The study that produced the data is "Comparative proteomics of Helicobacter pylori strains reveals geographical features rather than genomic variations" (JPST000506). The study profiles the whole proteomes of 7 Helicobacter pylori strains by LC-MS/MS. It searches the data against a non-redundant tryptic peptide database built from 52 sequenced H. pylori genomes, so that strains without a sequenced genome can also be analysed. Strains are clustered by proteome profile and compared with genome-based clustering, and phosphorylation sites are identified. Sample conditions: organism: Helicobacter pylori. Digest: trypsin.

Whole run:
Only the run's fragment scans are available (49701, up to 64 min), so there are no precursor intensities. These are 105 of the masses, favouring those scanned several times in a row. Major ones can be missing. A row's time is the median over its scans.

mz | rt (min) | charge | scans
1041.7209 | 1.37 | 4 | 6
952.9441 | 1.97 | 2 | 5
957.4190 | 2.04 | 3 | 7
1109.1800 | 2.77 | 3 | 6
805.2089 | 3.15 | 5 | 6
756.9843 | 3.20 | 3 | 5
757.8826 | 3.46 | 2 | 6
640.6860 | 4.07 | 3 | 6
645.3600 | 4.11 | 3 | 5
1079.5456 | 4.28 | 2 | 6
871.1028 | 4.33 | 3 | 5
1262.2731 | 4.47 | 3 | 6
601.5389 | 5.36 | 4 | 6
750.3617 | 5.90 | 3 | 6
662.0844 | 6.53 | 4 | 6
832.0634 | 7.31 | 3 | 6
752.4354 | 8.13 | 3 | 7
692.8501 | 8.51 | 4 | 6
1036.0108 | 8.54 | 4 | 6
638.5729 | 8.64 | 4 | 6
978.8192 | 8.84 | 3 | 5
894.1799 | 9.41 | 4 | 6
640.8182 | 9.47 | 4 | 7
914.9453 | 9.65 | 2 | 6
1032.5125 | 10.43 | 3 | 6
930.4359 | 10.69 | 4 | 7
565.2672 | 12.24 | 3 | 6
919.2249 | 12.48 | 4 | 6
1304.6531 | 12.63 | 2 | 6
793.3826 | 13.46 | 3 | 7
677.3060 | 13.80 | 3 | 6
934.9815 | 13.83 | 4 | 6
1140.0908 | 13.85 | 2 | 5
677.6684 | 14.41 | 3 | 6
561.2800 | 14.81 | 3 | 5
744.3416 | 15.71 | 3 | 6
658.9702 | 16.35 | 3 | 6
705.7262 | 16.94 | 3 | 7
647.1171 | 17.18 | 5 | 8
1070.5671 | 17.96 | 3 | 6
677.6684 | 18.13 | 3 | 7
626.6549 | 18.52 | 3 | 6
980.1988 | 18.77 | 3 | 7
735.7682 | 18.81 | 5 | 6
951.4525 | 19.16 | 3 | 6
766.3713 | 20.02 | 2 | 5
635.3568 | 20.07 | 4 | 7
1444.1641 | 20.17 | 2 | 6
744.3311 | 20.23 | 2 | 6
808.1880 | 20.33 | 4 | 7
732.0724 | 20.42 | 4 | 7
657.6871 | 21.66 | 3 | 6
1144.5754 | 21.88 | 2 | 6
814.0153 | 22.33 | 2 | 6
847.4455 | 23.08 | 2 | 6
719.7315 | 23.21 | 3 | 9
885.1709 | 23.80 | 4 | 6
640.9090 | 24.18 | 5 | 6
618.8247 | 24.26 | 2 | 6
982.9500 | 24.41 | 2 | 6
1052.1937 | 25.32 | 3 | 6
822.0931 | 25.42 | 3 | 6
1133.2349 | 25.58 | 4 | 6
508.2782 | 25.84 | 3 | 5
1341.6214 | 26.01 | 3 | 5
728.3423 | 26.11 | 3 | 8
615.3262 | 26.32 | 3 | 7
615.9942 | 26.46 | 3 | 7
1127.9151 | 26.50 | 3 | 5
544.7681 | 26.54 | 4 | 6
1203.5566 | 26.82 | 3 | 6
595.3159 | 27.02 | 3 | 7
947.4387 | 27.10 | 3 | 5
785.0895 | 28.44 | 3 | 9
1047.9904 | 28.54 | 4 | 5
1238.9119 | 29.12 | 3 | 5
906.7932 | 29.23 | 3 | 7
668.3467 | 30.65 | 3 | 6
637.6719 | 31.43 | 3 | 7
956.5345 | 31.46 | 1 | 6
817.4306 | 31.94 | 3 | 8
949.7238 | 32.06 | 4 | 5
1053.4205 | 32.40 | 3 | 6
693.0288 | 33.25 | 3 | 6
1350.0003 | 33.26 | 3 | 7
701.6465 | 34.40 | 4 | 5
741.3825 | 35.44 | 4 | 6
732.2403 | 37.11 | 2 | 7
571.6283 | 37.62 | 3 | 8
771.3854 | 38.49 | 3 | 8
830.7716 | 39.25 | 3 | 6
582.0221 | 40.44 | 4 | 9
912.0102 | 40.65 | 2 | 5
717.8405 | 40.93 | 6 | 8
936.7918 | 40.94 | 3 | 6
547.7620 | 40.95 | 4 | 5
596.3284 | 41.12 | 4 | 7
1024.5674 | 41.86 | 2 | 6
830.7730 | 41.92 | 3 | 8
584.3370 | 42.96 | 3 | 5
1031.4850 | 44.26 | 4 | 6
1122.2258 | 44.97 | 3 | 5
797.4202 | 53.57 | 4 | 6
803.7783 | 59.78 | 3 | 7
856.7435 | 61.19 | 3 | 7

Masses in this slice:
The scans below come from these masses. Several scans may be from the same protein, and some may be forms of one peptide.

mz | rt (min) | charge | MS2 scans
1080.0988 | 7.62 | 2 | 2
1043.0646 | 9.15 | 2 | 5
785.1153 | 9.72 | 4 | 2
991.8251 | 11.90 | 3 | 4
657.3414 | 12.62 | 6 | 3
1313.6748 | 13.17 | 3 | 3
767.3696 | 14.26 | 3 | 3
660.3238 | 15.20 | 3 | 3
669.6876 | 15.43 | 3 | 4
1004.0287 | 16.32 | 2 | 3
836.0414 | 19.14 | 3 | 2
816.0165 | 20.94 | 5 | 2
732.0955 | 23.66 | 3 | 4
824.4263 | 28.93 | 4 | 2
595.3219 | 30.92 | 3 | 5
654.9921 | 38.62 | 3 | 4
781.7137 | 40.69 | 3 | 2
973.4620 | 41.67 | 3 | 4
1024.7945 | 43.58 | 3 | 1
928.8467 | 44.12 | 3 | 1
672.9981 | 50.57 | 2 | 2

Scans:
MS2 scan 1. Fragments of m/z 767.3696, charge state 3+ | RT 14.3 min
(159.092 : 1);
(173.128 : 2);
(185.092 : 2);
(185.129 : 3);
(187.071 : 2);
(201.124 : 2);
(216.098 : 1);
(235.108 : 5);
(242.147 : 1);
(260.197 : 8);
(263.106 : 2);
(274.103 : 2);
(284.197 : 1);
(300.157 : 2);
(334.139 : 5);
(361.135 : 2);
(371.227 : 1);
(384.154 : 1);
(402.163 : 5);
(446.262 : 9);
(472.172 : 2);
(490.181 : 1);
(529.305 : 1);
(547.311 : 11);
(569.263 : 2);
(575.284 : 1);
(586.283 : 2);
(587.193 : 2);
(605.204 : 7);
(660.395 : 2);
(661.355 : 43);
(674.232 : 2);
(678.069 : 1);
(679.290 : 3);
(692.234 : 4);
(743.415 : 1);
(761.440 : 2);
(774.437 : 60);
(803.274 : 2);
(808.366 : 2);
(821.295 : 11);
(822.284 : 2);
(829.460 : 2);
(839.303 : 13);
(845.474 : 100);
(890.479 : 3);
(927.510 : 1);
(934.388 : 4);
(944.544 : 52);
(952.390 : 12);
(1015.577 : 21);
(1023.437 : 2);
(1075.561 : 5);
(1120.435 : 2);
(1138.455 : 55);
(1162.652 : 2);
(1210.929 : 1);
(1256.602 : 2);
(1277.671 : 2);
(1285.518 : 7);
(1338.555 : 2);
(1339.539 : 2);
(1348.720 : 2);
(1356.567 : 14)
Matched peaks:
int. IA 185.129
int. GE 187.071
int. NT 216.098
int. SF 235.108
y2 260.197
b3 274.103
int. VAL 284.197
int. IAD 300.157
int. ADF 334.139
b4 361.135
y3-H2O 371.227
int. NTGE 402.163
y4 446.262
b5-H2O 472.172
b5 490.181
y5-H2O 529.305
y5 547.311
b6-H2O 587.193
b6 605.204
y6 661.355
b7-H2O 674.232
b7 692.234
y7 774.437
b8-H2O 821.295
b8 839.303
y8 845.474
y9-NH3 927.510
b9-H2O 934.388
y9 944.544
b9 952.390
y10 1015.577
b10 1023.437
b11-H2O 1120.435
b11 1138.455
y11 1162.652
y12 1277.671
b12 1285.518
b13-H2O 1338.555
y13 1348.720
b13 1356.567
Best candidate: SGESEDSFIADFAVALNTGEIK (almost certain)
Source protein: Enolase (eno, P48285)

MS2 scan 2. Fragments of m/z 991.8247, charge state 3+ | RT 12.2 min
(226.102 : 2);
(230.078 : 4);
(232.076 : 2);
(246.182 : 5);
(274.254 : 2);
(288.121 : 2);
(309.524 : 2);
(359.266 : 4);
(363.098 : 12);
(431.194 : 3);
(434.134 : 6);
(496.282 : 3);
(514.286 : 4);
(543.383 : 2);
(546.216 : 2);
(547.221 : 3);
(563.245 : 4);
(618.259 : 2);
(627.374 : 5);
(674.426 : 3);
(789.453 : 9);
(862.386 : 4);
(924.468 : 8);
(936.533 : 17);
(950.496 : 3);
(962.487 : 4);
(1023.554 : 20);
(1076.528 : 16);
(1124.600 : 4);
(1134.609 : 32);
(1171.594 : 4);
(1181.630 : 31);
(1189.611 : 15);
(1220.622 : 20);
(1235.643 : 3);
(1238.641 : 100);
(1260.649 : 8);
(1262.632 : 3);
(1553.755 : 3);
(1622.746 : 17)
Matched peaks:
int. DN 230.078
int. AC(cam) 232.076
y2 246.182
int. GET 288.121
y3 359.266
int. C(cam)SD 363.098
int. DMAL 431.194
int. AC(cam)SD 434.134
b5-H2O 496.282
b5 514.286
y5 543.383
b6 627.374
y6 674.426
y7 789.453
y8 936.533
b9 962.487
y9 1023.554
b10 1076.528
y10 1124.600
b11-H2O 1171.594
y11 1181.630
b11 1189.611
y12-H2O 1220.622
y12 1238.641
b12 1260.649
b15 1622.746
Best candidate: LLGETLGYDNIAC(cam)SDIGGTSFDMALIVK (almost certain)
Source protein: Hydantoinase/oxoprolinase family protein (RGC53_06750, A0AAW8XF78)

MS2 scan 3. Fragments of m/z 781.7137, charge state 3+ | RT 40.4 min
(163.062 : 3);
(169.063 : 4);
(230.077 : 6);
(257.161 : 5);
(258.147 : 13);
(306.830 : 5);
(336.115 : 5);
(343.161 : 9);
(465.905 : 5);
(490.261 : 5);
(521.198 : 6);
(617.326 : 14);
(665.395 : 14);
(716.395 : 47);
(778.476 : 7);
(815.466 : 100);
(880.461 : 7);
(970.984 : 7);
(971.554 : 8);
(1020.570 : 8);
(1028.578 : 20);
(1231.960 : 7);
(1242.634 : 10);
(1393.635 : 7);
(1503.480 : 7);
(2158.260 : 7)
Matched peaks: none made
Best candidate: none found

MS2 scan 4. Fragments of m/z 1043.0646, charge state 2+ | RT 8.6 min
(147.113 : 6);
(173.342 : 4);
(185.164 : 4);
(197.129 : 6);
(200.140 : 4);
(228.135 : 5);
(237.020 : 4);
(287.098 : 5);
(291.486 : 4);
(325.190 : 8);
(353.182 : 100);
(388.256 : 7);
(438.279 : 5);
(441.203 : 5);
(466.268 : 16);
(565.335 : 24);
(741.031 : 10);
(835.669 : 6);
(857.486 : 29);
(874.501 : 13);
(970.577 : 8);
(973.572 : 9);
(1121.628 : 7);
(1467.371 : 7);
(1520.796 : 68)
Matched peaks:
y1 147.113
a2 197.129
a3 325.190
b3 353.182
y3 388.256
b4 466.268
b5 565.335
y8 874.501
y9 973.572
y14 1520.796
Best candidate: (pyro)-QIQLVGDDLFVTNASLLQK (about even); alternatively (pyro)-QIQLVGDDLFVTNASILQK (about even)
I/L variants: identical fragment masses.
Source protein: Enolase (eno, P48285)

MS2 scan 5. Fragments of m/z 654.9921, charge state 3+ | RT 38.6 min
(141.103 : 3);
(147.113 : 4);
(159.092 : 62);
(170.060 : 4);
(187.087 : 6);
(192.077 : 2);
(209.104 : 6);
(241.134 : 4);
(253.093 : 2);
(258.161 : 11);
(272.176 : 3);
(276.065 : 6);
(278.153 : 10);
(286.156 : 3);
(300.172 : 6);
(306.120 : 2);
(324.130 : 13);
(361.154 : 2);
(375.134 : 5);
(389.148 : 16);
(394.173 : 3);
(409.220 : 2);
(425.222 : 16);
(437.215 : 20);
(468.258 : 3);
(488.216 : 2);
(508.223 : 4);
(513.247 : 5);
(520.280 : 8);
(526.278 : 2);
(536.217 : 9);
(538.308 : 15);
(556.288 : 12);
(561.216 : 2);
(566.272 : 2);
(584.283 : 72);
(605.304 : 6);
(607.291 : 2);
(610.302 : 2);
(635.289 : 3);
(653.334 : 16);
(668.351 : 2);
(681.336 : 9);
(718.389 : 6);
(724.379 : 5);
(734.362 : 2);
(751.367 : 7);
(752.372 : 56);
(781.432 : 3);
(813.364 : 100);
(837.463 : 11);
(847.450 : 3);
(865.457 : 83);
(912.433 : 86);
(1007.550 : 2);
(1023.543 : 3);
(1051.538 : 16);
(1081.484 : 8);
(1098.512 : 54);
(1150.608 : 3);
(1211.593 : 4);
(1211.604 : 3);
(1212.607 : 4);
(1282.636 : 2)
Matched peaks:
y1 147.113
Imm-W 159.092
b2 209.104
int. HD 253.093
int. WV-CO 258.161
int. LW-CO 272.176
int. C(cam)D 276.065
y2 278.153
int. WV 286.156
int. LW 300.172
b3-H2O 306.120
b3 324.130
int. VC(cam)D 375.134
int. C(cam)DL 389.148
a4 409.220
y3 425.222
b4 437.215
int. PALW 468.258
int. VC(cam)DL 488.216
int. HDLF 513.247
int. C(cam)DLF 536.217
y4 538.308
a5 556.288
int. WVC(cam)D 561.216
b5-H2O 566.272
b5 584.283
y5 653.334
b6 681.336
a7 724.379
b7-H2O 734.362
b7 752.372
y6 813.364
a8 837.463
b8-H2O 847.450
b8 865.457
y7 912.433
a9 1023.543
b9 1051.538
y8-NH3 1081.484
y8 1098.512
b10 1150.608
y9 1211.593
y10 1282.636
Best candidate: AHDLFPALWVC(cam)DLFMK (almost certain)
Source protein: Ribonucleoside-diphosphate reductase subunit alpha (nrdA, Q9ZLF9)

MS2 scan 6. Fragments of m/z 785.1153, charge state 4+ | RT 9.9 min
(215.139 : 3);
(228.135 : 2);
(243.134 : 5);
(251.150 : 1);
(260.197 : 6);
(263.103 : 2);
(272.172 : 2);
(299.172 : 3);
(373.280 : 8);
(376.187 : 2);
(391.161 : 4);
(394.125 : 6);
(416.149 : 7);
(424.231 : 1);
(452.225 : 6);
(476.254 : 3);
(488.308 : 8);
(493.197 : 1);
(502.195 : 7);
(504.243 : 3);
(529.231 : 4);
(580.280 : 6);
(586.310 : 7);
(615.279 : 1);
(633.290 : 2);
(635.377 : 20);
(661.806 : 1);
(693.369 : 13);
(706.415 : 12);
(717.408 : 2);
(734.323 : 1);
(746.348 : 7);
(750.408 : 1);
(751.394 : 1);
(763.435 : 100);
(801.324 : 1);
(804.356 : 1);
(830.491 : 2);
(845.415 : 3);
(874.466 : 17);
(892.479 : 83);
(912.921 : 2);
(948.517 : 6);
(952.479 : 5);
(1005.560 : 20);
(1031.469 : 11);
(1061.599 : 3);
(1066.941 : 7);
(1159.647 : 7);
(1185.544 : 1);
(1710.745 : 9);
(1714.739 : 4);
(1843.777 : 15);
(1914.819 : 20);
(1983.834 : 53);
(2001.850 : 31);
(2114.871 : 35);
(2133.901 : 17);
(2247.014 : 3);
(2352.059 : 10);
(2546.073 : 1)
Matched peaks: none made
Best candidate: none found

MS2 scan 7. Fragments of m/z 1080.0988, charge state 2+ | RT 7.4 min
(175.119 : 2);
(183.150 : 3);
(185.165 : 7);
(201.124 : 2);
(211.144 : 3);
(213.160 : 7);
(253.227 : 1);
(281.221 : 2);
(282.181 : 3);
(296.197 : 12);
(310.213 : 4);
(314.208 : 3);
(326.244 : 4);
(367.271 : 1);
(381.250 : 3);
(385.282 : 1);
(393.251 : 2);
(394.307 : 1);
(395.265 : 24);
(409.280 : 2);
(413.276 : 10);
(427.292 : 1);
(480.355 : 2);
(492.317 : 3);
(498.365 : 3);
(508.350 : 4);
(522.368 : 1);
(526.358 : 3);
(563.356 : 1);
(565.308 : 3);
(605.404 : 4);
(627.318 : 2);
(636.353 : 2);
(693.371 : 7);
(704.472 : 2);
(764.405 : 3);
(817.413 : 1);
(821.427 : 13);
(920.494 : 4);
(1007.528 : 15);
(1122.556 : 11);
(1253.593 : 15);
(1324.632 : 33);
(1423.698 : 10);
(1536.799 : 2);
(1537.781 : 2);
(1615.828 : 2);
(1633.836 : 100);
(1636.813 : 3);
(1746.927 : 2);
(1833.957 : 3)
Matched peaks:
y1 175.119
int. LP-CO 183.150
a2 185.165
int. LS 201.124
int. LP 211.144
b2 213.160
int. LSL-H2O 296.197
int. PLV 310.213
int. LSL 314.208
b3 326.244
int. PLVA 381.250
a4 385.282
b4-H2O 395.265
b4 413.276
a5 498.365
b5-H2O 508.350
b5 526.358
y5 565.308
b6-H2O 605.404
int. PLVAMD 627.318
y6 636.353
y7 693.371
y8 764.405
y9 821.427
y10 920.494
y11 1007.528
y12 1122.556
y13 1253.593
y14 1324.632
y15 1423.698
y16 1536.799
y17-H2O 1615.828
y17 1633.836
y18 1746.927
y19 1833.957
Best candidate: LVLSLPLVAMDSVGAGAGSFVR (almost certain)
Source protein: Hydantoinase/oxoprolinase family protein (RGC53_06750, A0AAW8XF78)

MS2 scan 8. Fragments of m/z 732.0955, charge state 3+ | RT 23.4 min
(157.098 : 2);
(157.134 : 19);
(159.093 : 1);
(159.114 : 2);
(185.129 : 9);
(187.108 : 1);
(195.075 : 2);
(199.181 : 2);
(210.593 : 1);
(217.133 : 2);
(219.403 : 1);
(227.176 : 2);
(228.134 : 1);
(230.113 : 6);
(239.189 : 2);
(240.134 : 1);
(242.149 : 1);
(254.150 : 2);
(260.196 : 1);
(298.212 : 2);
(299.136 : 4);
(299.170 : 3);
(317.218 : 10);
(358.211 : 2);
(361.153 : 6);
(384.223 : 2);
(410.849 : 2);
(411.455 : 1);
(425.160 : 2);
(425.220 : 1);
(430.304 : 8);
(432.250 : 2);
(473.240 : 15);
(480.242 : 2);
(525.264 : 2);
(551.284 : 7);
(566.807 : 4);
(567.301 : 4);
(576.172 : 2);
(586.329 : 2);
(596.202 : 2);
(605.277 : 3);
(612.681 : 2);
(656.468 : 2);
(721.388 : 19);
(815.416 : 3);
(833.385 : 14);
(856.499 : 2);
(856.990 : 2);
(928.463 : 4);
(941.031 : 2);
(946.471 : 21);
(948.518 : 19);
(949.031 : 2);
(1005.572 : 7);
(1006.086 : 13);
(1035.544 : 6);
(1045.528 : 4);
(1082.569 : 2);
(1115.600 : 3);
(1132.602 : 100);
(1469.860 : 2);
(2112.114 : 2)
Matched peaks:
a2 157.134
y3²⁺ 159.114
b2 185.129
y2-NH3 187.108
b3 298.212
y3 317.218
y4 430.304
y6 656.468
y15²⁺ 856.499
y17²⁺ 949.031
y18²⁺ 1005.572
y13 1469.860
Best candidate: AILNALENLKDDEVLLILGK (highly likely)
Source protein: UDP-N-acetylmuramoyl-L-alanyl-D-glutamate--2,6-diaminopimelate ligase (murE, A0ABD7CEY3)

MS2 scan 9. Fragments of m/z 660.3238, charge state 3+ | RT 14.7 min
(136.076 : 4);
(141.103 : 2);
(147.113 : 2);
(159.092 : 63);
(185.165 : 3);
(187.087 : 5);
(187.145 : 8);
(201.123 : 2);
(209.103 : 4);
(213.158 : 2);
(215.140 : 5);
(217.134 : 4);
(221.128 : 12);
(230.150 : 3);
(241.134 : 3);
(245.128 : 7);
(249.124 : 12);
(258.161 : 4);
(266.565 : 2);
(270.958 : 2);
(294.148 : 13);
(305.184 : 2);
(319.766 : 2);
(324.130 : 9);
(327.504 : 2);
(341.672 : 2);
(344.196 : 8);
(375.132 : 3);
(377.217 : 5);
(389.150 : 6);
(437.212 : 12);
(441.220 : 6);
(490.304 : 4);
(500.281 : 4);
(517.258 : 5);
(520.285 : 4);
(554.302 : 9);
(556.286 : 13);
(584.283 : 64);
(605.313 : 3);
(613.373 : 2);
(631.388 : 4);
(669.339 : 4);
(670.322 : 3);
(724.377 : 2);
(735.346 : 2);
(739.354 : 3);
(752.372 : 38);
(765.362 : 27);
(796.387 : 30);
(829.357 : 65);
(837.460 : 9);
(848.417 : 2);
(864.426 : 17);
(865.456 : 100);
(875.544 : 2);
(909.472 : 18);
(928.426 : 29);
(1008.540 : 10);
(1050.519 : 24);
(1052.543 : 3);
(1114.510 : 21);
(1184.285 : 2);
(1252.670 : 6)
Compared with scan 5, the neutral mass is about 16.00 Da heavier. Shared peaks include scan 5's b2, b3, b4, b5, b7, b8 and y1. Moved by the same mass: that scan's y2 to 294.148, y3 to 441.220, y4 to 554.302, y6 to 829.357, y7 to 928.426.
Matched peaks:
y1 147.113
Imm-W 159.092
b2 209.103
int. FP-CO 217.134
y2-CH4SO 230.150
int. FP 245.128
y2 294.148
b3 324.130
int. VC(cam)D 375.132
y3-CH4SO 377.217
int. C(cam)DL 389.150
b4 437.212
y3 441.220
y4-CH4SO 490.304
y4 554.302
a5 556.286
b5 584.283
a7 724.377
b7 752.372
y6-CH4SO 765.362
y6 829.357
a8 837.460
y7-CH4SO 864.426
b8 865.456
y7 928.426
y8 1114.510
Best candidate: AHDLFPALWVC(cam)DLFM(ox)K (almost certain)
Source protein: Ribonucleoside-diphosphate reductase subunit alpha (nrdA, Q9ZLF9)

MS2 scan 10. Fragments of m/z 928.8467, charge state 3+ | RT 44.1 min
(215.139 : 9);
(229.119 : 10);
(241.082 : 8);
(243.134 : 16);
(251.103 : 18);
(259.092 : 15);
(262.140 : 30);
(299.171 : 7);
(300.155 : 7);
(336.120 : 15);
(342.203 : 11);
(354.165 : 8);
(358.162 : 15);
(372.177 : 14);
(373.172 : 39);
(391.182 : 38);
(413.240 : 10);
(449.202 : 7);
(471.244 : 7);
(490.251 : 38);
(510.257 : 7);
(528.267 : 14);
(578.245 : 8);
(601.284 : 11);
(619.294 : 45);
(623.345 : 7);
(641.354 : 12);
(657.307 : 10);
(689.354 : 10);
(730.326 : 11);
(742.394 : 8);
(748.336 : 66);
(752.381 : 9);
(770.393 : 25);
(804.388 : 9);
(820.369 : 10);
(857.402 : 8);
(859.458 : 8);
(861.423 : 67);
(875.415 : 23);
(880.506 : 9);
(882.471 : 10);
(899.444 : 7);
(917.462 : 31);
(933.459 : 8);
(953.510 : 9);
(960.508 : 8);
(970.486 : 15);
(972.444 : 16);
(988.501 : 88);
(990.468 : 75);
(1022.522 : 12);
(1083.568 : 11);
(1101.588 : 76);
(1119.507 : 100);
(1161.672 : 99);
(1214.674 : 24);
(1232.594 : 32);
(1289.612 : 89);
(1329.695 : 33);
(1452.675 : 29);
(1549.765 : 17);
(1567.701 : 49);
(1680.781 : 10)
Matched peaks:
b3 299.171
b5-NH3 510.257
y8 880.506
b8 882.471
b9 953.510
b10-H2O 1022.522
y11 1161.672
Best candidate: AINIDQNIASLIDEIPALSIAMLFAK (about even)
Source protein: 3-phosphoshikimate 1-carboxyvinyltransferase (aroA, A0AAE7P5K7), if the peptide is right

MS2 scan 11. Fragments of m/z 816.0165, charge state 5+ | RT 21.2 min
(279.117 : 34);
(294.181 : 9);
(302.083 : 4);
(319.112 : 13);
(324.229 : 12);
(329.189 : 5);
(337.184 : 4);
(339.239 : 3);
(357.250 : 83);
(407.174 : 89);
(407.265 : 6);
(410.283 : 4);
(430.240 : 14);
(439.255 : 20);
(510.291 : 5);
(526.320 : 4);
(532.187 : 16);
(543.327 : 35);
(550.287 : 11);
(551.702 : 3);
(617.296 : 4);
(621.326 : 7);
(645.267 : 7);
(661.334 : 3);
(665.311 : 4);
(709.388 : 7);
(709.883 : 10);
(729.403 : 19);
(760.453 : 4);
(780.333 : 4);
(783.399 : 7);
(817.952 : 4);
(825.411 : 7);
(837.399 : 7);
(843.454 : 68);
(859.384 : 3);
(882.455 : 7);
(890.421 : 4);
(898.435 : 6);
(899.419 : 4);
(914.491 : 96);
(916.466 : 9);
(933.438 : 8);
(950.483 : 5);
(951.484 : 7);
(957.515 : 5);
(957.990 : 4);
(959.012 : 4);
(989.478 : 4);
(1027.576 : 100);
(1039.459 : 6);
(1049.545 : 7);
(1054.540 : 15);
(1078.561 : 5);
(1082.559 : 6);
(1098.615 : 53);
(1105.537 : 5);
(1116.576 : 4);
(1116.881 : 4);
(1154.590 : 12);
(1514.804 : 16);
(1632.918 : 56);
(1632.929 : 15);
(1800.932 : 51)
Matched peaks:
int. PLL 324.229
y3-H2O 339.239
y3 357.250
int. PLLD 439.255
int. PLLDA 510.291
y4 543.327
y5 729.403
y6 843.454
y7 914.491
b8 933.438
y8 1027.576
b29³⁺ 1078.561
y9 1098.615
b30³⁺ 1116.576
Best candidate: M(ox)FQ(deam)PLLDAFIDSTHLDETTHKPPLNVALANWWPLK (less likely); alternatively MFQ(deam)P(ox)LLDAFIDSTHLDETTHKPPLNVALANWWPLK (less likely); alternatively MFQ(deam)PLLDAFIDSTHLDETTH(ox)KPPLNVALANWWPLK (less likely); alternatively MFQ(deam)PLLDAFIDSTH(ox)LDETTHKPPLNVALANWWPLK (less likely)
The fragments leave the site open.
Source protein: Alpha-(1,3)-fucosyltransferase (fucTa, Q9L8S4), if the peptide is right

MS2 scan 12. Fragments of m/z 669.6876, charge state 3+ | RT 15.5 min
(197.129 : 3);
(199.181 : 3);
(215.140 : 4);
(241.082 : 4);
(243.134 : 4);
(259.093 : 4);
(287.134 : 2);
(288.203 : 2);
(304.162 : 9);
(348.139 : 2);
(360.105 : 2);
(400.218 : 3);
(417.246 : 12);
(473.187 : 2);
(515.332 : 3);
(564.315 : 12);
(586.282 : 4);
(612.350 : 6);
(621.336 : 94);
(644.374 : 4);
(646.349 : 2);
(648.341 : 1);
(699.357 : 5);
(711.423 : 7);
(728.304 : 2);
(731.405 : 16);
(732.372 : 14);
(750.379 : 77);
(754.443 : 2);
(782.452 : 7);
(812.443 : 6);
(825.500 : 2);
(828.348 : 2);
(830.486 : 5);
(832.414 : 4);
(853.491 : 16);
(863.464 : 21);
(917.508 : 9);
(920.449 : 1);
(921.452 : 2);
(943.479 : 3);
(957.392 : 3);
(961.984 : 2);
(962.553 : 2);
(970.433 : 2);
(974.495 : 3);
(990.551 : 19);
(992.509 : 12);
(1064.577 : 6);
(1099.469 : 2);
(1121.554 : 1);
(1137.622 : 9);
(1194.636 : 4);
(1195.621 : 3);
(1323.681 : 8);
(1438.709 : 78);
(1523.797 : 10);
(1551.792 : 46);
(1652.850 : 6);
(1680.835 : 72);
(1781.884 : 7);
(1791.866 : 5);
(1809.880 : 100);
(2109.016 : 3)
Matched peaks:
a2 199.181
y2 288.203
y4 515.332
b5 586.282
y5 644.374
y11-NH3²⁺ 646.349
b6 699.357
y6 731.405
b7 812.443
y7 830.486
y8 917.508
b8 943.479
y9 1064.577
y10 1195.621
Best candidate: ILDEDLIMFSVSENLIR (highly likely)
Source protein: Competence protein (AA973_05590, A0A024C9F8)
Likely interfering peptide: IRDNIVAAHFGEDLEEIEGFLER, 4+, precursor 668.84. Ions: y2 304.162, y3 417.246, y4 564.315, b5 612.350, y5 621.336, y6 750.379, b7 782.452, b8 853.491, y7 863.464, b9 990.551, y8 992.509, y9 1121.554, b10 1137.622, b11 1194.636, b12 1323.681, b13 1438.709, b14 1551.792, b15 1680.835, b16 1809.880

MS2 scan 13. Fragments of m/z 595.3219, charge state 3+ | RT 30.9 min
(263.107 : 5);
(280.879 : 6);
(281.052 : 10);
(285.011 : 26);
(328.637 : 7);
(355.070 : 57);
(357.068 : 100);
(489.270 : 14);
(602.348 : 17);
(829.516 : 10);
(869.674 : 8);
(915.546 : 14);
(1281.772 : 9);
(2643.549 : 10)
Matched peaks:
y4 489.270
y5 602.348
y8 915.546
Best candidate: TTTASLMYSLLLDLNK (about even)
Source protein: UDP-N-acetylmuramoyl-L-alanyl-D-glutamate--2,6-diaminopimelate ligase (murE, A0ABD7CEY3), if the peptide is right

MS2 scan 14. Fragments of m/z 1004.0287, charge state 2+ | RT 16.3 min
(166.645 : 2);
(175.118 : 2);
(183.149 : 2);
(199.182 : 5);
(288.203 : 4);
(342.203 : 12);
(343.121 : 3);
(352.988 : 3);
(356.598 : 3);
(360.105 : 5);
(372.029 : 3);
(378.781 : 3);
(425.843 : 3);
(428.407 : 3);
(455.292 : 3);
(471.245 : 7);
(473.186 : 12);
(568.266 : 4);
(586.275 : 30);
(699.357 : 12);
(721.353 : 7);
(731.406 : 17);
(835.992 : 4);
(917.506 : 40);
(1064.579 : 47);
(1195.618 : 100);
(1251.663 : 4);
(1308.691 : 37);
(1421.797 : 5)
Same neutral mass as scan 12, in a different charge state. The peaks in common include that scan's b5, b6, y2, y6, y8, y9 and y10.
Matched peaks:
y1 175.118
a2 199.182
y2 288.203
b3 342.203
int. DED 360.105
b4 471.245
int. LDED 473.186
b5-H2O 568.266
b5 586.275
b6 699.357
y6 731.406
y8 917.506
y9 1064.579
y10 1195.618
y11 1308.691
y12 1421.797
Best candidate: ILDEDLIMFSVSENLIR (almost certain)
Source protein: Competence protein (AA973_05590, A0A024C9F8)

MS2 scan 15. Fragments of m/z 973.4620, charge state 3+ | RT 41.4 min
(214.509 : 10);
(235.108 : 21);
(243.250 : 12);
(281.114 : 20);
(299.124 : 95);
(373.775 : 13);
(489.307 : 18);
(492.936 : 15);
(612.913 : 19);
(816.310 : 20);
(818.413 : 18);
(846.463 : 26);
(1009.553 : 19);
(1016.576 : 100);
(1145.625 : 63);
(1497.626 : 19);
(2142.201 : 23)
Matched peaks:
y4 489.307
y7 846.463
y9 1016.576
y10 1145.625
b13 1497.626
Best candidate: ALGIEC(cam)EEFEDGFYIEGLEDITQLK (about even)
Source protein: a variant or close relative of 3-phosphoshikimate 1-carboxyvinyltransferase (aroA, A0AAE7P5K7), if the peptide is right

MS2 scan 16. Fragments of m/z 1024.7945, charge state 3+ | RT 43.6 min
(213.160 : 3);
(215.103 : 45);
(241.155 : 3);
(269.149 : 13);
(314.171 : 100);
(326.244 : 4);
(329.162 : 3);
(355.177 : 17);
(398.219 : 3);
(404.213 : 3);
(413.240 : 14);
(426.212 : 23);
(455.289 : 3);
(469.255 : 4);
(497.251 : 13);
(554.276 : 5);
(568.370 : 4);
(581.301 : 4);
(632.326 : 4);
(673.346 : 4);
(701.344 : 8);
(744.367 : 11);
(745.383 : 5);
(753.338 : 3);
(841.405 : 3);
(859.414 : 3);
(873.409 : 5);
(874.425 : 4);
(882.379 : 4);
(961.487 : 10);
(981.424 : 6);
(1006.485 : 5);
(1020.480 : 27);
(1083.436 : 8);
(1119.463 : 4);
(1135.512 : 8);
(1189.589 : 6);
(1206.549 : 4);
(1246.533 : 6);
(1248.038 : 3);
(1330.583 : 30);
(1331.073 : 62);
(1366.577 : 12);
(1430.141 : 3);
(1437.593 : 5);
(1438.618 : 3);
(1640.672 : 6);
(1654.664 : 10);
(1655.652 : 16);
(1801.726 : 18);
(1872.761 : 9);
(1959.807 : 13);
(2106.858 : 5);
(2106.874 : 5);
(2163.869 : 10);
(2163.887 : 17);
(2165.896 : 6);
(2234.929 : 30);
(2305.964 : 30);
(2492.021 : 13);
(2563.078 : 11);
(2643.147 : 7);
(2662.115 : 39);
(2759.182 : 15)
Matched peaks:
b2 215.103
b3 314.171
int. AWA 329.162
int. PAW 355.177
b4 413.240
int. PAWA 426.212
int. PAWAA 497.251
int. PAWAAG 554.276
y4 581.301
y5 744.367
y6 873.409
y7 1020.480
y8 1135.512
y9 1206.549
y21²⁺ 1246.533
y23²⁺ 1330.583
y10 1366.577
y11 1437.593
y13 1654.664
y14 1801.726
y15 1872.761
y16 1959.807
y17 2106.874
y18 2163.887
y19 2234.929
y20 2305.964
y22 2563.078
y23-NH3 2643.147
y24 2759.182
Best candidate: DVVVPAWAAGFSAFGC(cam)AC(cam)ADFEYRYDK (almost certain)
Source protein: Hydantoinase/oxoprolinase family protein (RGC53_06750, A0AAW8XF78)

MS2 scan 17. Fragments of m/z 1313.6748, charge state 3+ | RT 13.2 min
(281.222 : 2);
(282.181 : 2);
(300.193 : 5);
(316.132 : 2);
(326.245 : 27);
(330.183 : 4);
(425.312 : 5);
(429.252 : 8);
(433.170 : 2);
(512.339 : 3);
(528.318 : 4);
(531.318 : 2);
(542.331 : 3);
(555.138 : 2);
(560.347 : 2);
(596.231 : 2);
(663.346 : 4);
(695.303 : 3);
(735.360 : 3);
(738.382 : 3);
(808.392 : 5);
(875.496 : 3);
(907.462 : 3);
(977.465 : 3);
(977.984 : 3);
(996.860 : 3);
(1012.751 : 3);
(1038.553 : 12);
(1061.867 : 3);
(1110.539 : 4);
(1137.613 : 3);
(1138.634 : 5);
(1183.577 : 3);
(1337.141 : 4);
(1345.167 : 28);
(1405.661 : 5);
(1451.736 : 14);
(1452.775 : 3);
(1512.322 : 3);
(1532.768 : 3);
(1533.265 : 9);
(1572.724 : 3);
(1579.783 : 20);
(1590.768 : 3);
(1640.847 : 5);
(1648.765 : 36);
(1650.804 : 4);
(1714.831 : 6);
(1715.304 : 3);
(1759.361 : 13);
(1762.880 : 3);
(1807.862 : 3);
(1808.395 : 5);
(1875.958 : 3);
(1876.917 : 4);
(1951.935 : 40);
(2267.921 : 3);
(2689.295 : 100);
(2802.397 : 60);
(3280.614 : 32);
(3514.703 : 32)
Matched peaks:
int. IVS-H2O 282.181
int. IVS 300.193
b3 326.245
b4 425.312
b5 512.339
y5 663.346
b8 875.496
b9 1038.553
b10 1137.613
y23²⁺ 1345.167
y26²⁺ 1532.768
y26²⁺ M+1 1533.265
y12 1579.783
y14 1807.862
y15-H2O 1876.917
y16 1951.935
y23 2689.295
y24 2802.397
y28 3280.614
y30 3514.703
Best candidate: LVIVSFTDYVLPNLALNDGSLDANYFQHRPYLDR (highly likely)
Source protein: Lipoprotein (F7218_02550, A0A7K1NZE4)

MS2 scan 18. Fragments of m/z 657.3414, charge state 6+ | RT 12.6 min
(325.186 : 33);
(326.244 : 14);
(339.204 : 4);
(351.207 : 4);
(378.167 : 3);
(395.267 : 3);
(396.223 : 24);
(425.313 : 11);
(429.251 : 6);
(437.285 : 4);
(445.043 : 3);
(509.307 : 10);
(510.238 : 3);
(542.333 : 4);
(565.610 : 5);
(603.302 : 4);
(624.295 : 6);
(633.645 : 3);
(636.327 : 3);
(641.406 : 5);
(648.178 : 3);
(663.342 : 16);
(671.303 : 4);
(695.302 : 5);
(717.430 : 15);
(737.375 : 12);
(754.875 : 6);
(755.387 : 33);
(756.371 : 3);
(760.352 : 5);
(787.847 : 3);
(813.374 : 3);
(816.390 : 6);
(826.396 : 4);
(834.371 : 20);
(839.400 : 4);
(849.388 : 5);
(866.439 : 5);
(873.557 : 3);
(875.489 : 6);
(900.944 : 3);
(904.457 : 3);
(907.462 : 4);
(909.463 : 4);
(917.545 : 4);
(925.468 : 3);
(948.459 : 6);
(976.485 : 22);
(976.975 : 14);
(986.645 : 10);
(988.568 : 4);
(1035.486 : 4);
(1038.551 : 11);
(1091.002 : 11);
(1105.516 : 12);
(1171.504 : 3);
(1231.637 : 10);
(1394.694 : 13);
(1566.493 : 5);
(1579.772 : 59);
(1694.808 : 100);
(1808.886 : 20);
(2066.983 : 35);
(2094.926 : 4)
Same neutral mass as scan 17, at another charge. Recurring here: that scan's b3, b4, b8, b9, y5 and y12.
Matched peaks:
int. LPN 325.186
b3 326.244
int. DYV 378.167
int. PNLA 396.223
b4 425.313
int. PNLAL 509.307
y13³⁺ 565.610
y14³⁺ 603.302
b6-H2O 641.406
y5 663.342
y11²⁺ 754.875
y13-NH3²⁺ 839.400
b8 875.489
y14²⁺ 904.457
y16²⁺ 976.485
b9 1038.551
y18²⁺ 1091.002
y9 1231.637
y10 1394.694
y12 1579.772
y13 1694.808
y17 2066.983
Best candidate: LVIVSFTDYVLPNLALNDGSLDANYFQHRPYLDR (highly likely)
Source protein: Lipoprotein (F7218_02550, A0A7K1NZE4)

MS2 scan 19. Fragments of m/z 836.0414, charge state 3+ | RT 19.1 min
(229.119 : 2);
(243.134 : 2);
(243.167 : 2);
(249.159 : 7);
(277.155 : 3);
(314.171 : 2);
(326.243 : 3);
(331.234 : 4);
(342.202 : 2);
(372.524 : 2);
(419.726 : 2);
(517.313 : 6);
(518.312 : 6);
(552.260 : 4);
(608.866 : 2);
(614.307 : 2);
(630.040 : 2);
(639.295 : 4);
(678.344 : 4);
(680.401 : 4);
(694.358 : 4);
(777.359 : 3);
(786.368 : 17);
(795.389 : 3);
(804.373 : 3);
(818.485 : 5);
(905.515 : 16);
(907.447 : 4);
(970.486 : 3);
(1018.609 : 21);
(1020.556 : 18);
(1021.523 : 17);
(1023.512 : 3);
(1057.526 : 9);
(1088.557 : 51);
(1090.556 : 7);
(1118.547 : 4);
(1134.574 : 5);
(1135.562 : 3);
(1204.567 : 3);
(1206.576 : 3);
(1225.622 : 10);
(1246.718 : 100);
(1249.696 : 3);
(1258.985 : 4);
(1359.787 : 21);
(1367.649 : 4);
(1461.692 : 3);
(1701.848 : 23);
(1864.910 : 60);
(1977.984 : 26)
Matched peaks:
y4 552.260
y5 639.295
y6 786.368
y8 970.486
y9 1057.526
y10 1204.567
Best candidate: DNTPGC(cam)TLEAQDFSALFSEFEK (highly likely)
Source protein: a variant or close relative of Putative peroxiredoxin bcp (BB468_06215, A0A083YDS9)
Likely interfering peptide: LIVLNHQSLLDIIYLEAYHPSNIC(cam)WIAK, 4+, precursor 834.95. Ions: b3 326.243, y3 331.234, y4 517.313, b7 818.485, b8 905.515, y9 1088.557, b11 1246.718, b12 1359.787, y15 1864.910, y16 1977.984

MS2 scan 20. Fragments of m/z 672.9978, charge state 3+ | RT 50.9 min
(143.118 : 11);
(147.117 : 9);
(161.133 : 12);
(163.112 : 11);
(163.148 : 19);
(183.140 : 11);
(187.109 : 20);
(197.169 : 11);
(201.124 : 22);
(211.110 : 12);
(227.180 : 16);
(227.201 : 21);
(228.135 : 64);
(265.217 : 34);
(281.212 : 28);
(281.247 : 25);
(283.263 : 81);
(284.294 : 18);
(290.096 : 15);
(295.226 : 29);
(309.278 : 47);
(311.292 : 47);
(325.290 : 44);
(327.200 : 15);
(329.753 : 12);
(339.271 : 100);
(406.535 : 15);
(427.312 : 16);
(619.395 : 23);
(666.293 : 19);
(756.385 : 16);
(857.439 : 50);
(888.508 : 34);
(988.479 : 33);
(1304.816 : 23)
Matched peaks:
b2-NH3 211.110
b2 228.135
b3 327.200
y6 756.385
y7 857.439
y8 988.479
Best candidate: VQVMGIDAGGTMTDTFFVK (highly likely)
Source protein: Hydantoinase/oxoprolinase family protein (RGC53_06750, A0AAW8XF78)

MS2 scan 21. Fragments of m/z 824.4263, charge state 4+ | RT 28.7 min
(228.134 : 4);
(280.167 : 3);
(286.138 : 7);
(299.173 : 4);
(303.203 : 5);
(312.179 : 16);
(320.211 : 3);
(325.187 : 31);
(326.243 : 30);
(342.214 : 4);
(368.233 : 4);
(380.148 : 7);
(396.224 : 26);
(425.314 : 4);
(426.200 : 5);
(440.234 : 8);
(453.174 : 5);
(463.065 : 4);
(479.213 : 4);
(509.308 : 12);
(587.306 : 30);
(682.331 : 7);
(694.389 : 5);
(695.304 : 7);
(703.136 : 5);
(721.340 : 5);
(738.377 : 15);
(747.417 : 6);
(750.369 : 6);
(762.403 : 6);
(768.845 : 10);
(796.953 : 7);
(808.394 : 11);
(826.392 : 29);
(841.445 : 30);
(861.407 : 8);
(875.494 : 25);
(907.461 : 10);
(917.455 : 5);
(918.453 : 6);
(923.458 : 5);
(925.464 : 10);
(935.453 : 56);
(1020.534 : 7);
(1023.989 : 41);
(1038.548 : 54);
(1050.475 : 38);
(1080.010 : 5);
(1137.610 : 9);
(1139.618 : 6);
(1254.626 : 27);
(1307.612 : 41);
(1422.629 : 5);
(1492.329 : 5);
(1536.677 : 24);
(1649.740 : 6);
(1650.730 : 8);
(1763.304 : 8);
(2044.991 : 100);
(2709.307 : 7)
Relative to scan 17, this peptide measures about 644.33 Da lighter. Shared peaks include scan 17's b3, b4, b8, b9 and b10. Shifted by that mass: scan 17's y12 to 935.453 (y7 here), y16 to 1307.612 (y11 here), y23 to 2044.991 (y18 here).
Matched peaks:
int. NL 228.134
int. NLA 299.173
y2 312.179
int. LPN 325.187
b3 326.243
int. TDY 380.148
int. PNLA 396.224
b4 425.314
y3 440.234
int. TDYV 479.213
int. PNLAL 509.308
y4 587.306
y18³⁺ 682.331
y5 750.369
y13²⁺ 768.845
b8 875.494
y16²⁺ 917.455
y7 935.453
b9-H2O 1020.534
b9 1038.548
y8 1050.475
b10 1137.610
y11 1307.612
y12 1422.629
y13 1536.677
y14 1649.740
y14 M+1 1650.730
y18 2044.991
Best candidate: LVIVSFTDYVLPNLALNDGSLDANYFQHR (almost certain)
Source protein: Lipoprotein (F7218_02550, A0A7K1NZE4)

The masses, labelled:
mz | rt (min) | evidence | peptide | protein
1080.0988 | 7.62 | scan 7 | LVLSLPLVAMDSVGAGAGSFVR | Hydantoinase/oxoprolinase family protein (A0AAW8XF78)
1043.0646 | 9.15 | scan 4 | (pyro)-QIQLVGDDLFVTNASLLQK (I or L uncertain) | eno
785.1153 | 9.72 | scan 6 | unknown | -
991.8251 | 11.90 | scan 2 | LLGETLGYDNIAC(cam)SDIGGTSFDMALIVK | Hydantoinase/oxoprolinase family protein (A0AAW8XF78)
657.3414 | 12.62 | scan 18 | LVIVSFTDYVLPNLALNDGSLDANYFQHRPYLDR | Lipoprotein (A0A7K1NZE4)
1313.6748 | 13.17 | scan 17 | LVIVSFTDYVLPNLALNDGSLDANYFQHRPYLDR | Lipoprotein (A0A7K1NZE4)
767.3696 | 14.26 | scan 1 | SGESEDSFIADFAVALNTGEIK | eno
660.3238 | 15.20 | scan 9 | AHDLFPALWVC(cam)DLFM(ox)K | nrdA
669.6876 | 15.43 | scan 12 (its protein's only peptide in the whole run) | ILDEDLIMFSVSENLIR | Competence protein (A0A024C9F8) (rests on one peptide)
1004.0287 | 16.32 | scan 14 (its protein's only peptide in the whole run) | ILDEDLIMFSVSENLIR | Competence protein (A0A024C9F8) (rests on one peptide)
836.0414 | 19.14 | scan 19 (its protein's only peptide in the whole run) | DNTPGC(cam)TLEAQDFSALFSEFEK | a variant or close relative of Putative peroxiredoxin bcp (A0A083YDS9) (rests on one peptide)
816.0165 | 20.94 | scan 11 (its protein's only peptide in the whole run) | M(ox)FQ(deam)PLLDAFIDSTHLDETTHKPPLNVALANWWPLK (only a guess) | fucTa, if the peptide is right (rests on one peptide)
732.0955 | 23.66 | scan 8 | AILNALENLKDDEVLLILGK | murE
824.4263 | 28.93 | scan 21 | LVIVSFTDYVLPNLALNDGSLDANYFQHR | Lipoprotein (A0A7K1NZE4)
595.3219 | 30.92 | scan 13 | TTTASLMYSLLLDLNK (uncertain) | murE, if the peptide is right
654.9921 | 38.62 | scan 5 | AHDLFPALWVC(cam)DLFMK | nrdA
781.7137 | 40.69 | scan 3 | unknown | -
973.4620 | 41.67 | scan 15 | ALGIEC(cam)EEFEDGFYIEGLEDITQLK (uncertain) | a variant or close relative of aroA, if the peptide is right
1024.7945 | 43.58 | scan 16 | DVVVPAWAAGFSAFGC(cam)AC(cam)ADFEYRYDK | Hydantoinase/oxoprolinase family protein (A0AAW8XF78)
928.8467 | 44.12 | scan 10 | AINIDQNIASLIDEIPALSIAMLFAK (uncertain) | aroA, if the peptide is right
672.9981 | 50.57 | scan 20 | VQVMGIDAGGTMTDTFFVK | Hydantoinase/oxoprolinase family protein (A0AAW8XF78)

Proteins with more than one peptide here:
- Scans 1 and 4: 2 peptides of Enolase (eno, P48285). These scans cover residues 307-325 and 368-389 of its 426 residues.
- Scans 2, 7, 16 and 20: 4 peptides of Hydantoinase/oxoprolinase family protein (RGC53_06750, A0AAW8XF78). These scans cover residues 6-24, 290-317, 331-352 and 485-511 of its 713 residues.
- Scans 17, 18 and 21: 2 peptides of Lipoprotein (F7218_02550, A0A7K1NZE4). These scans cover residues 66-99 of its 271 residues.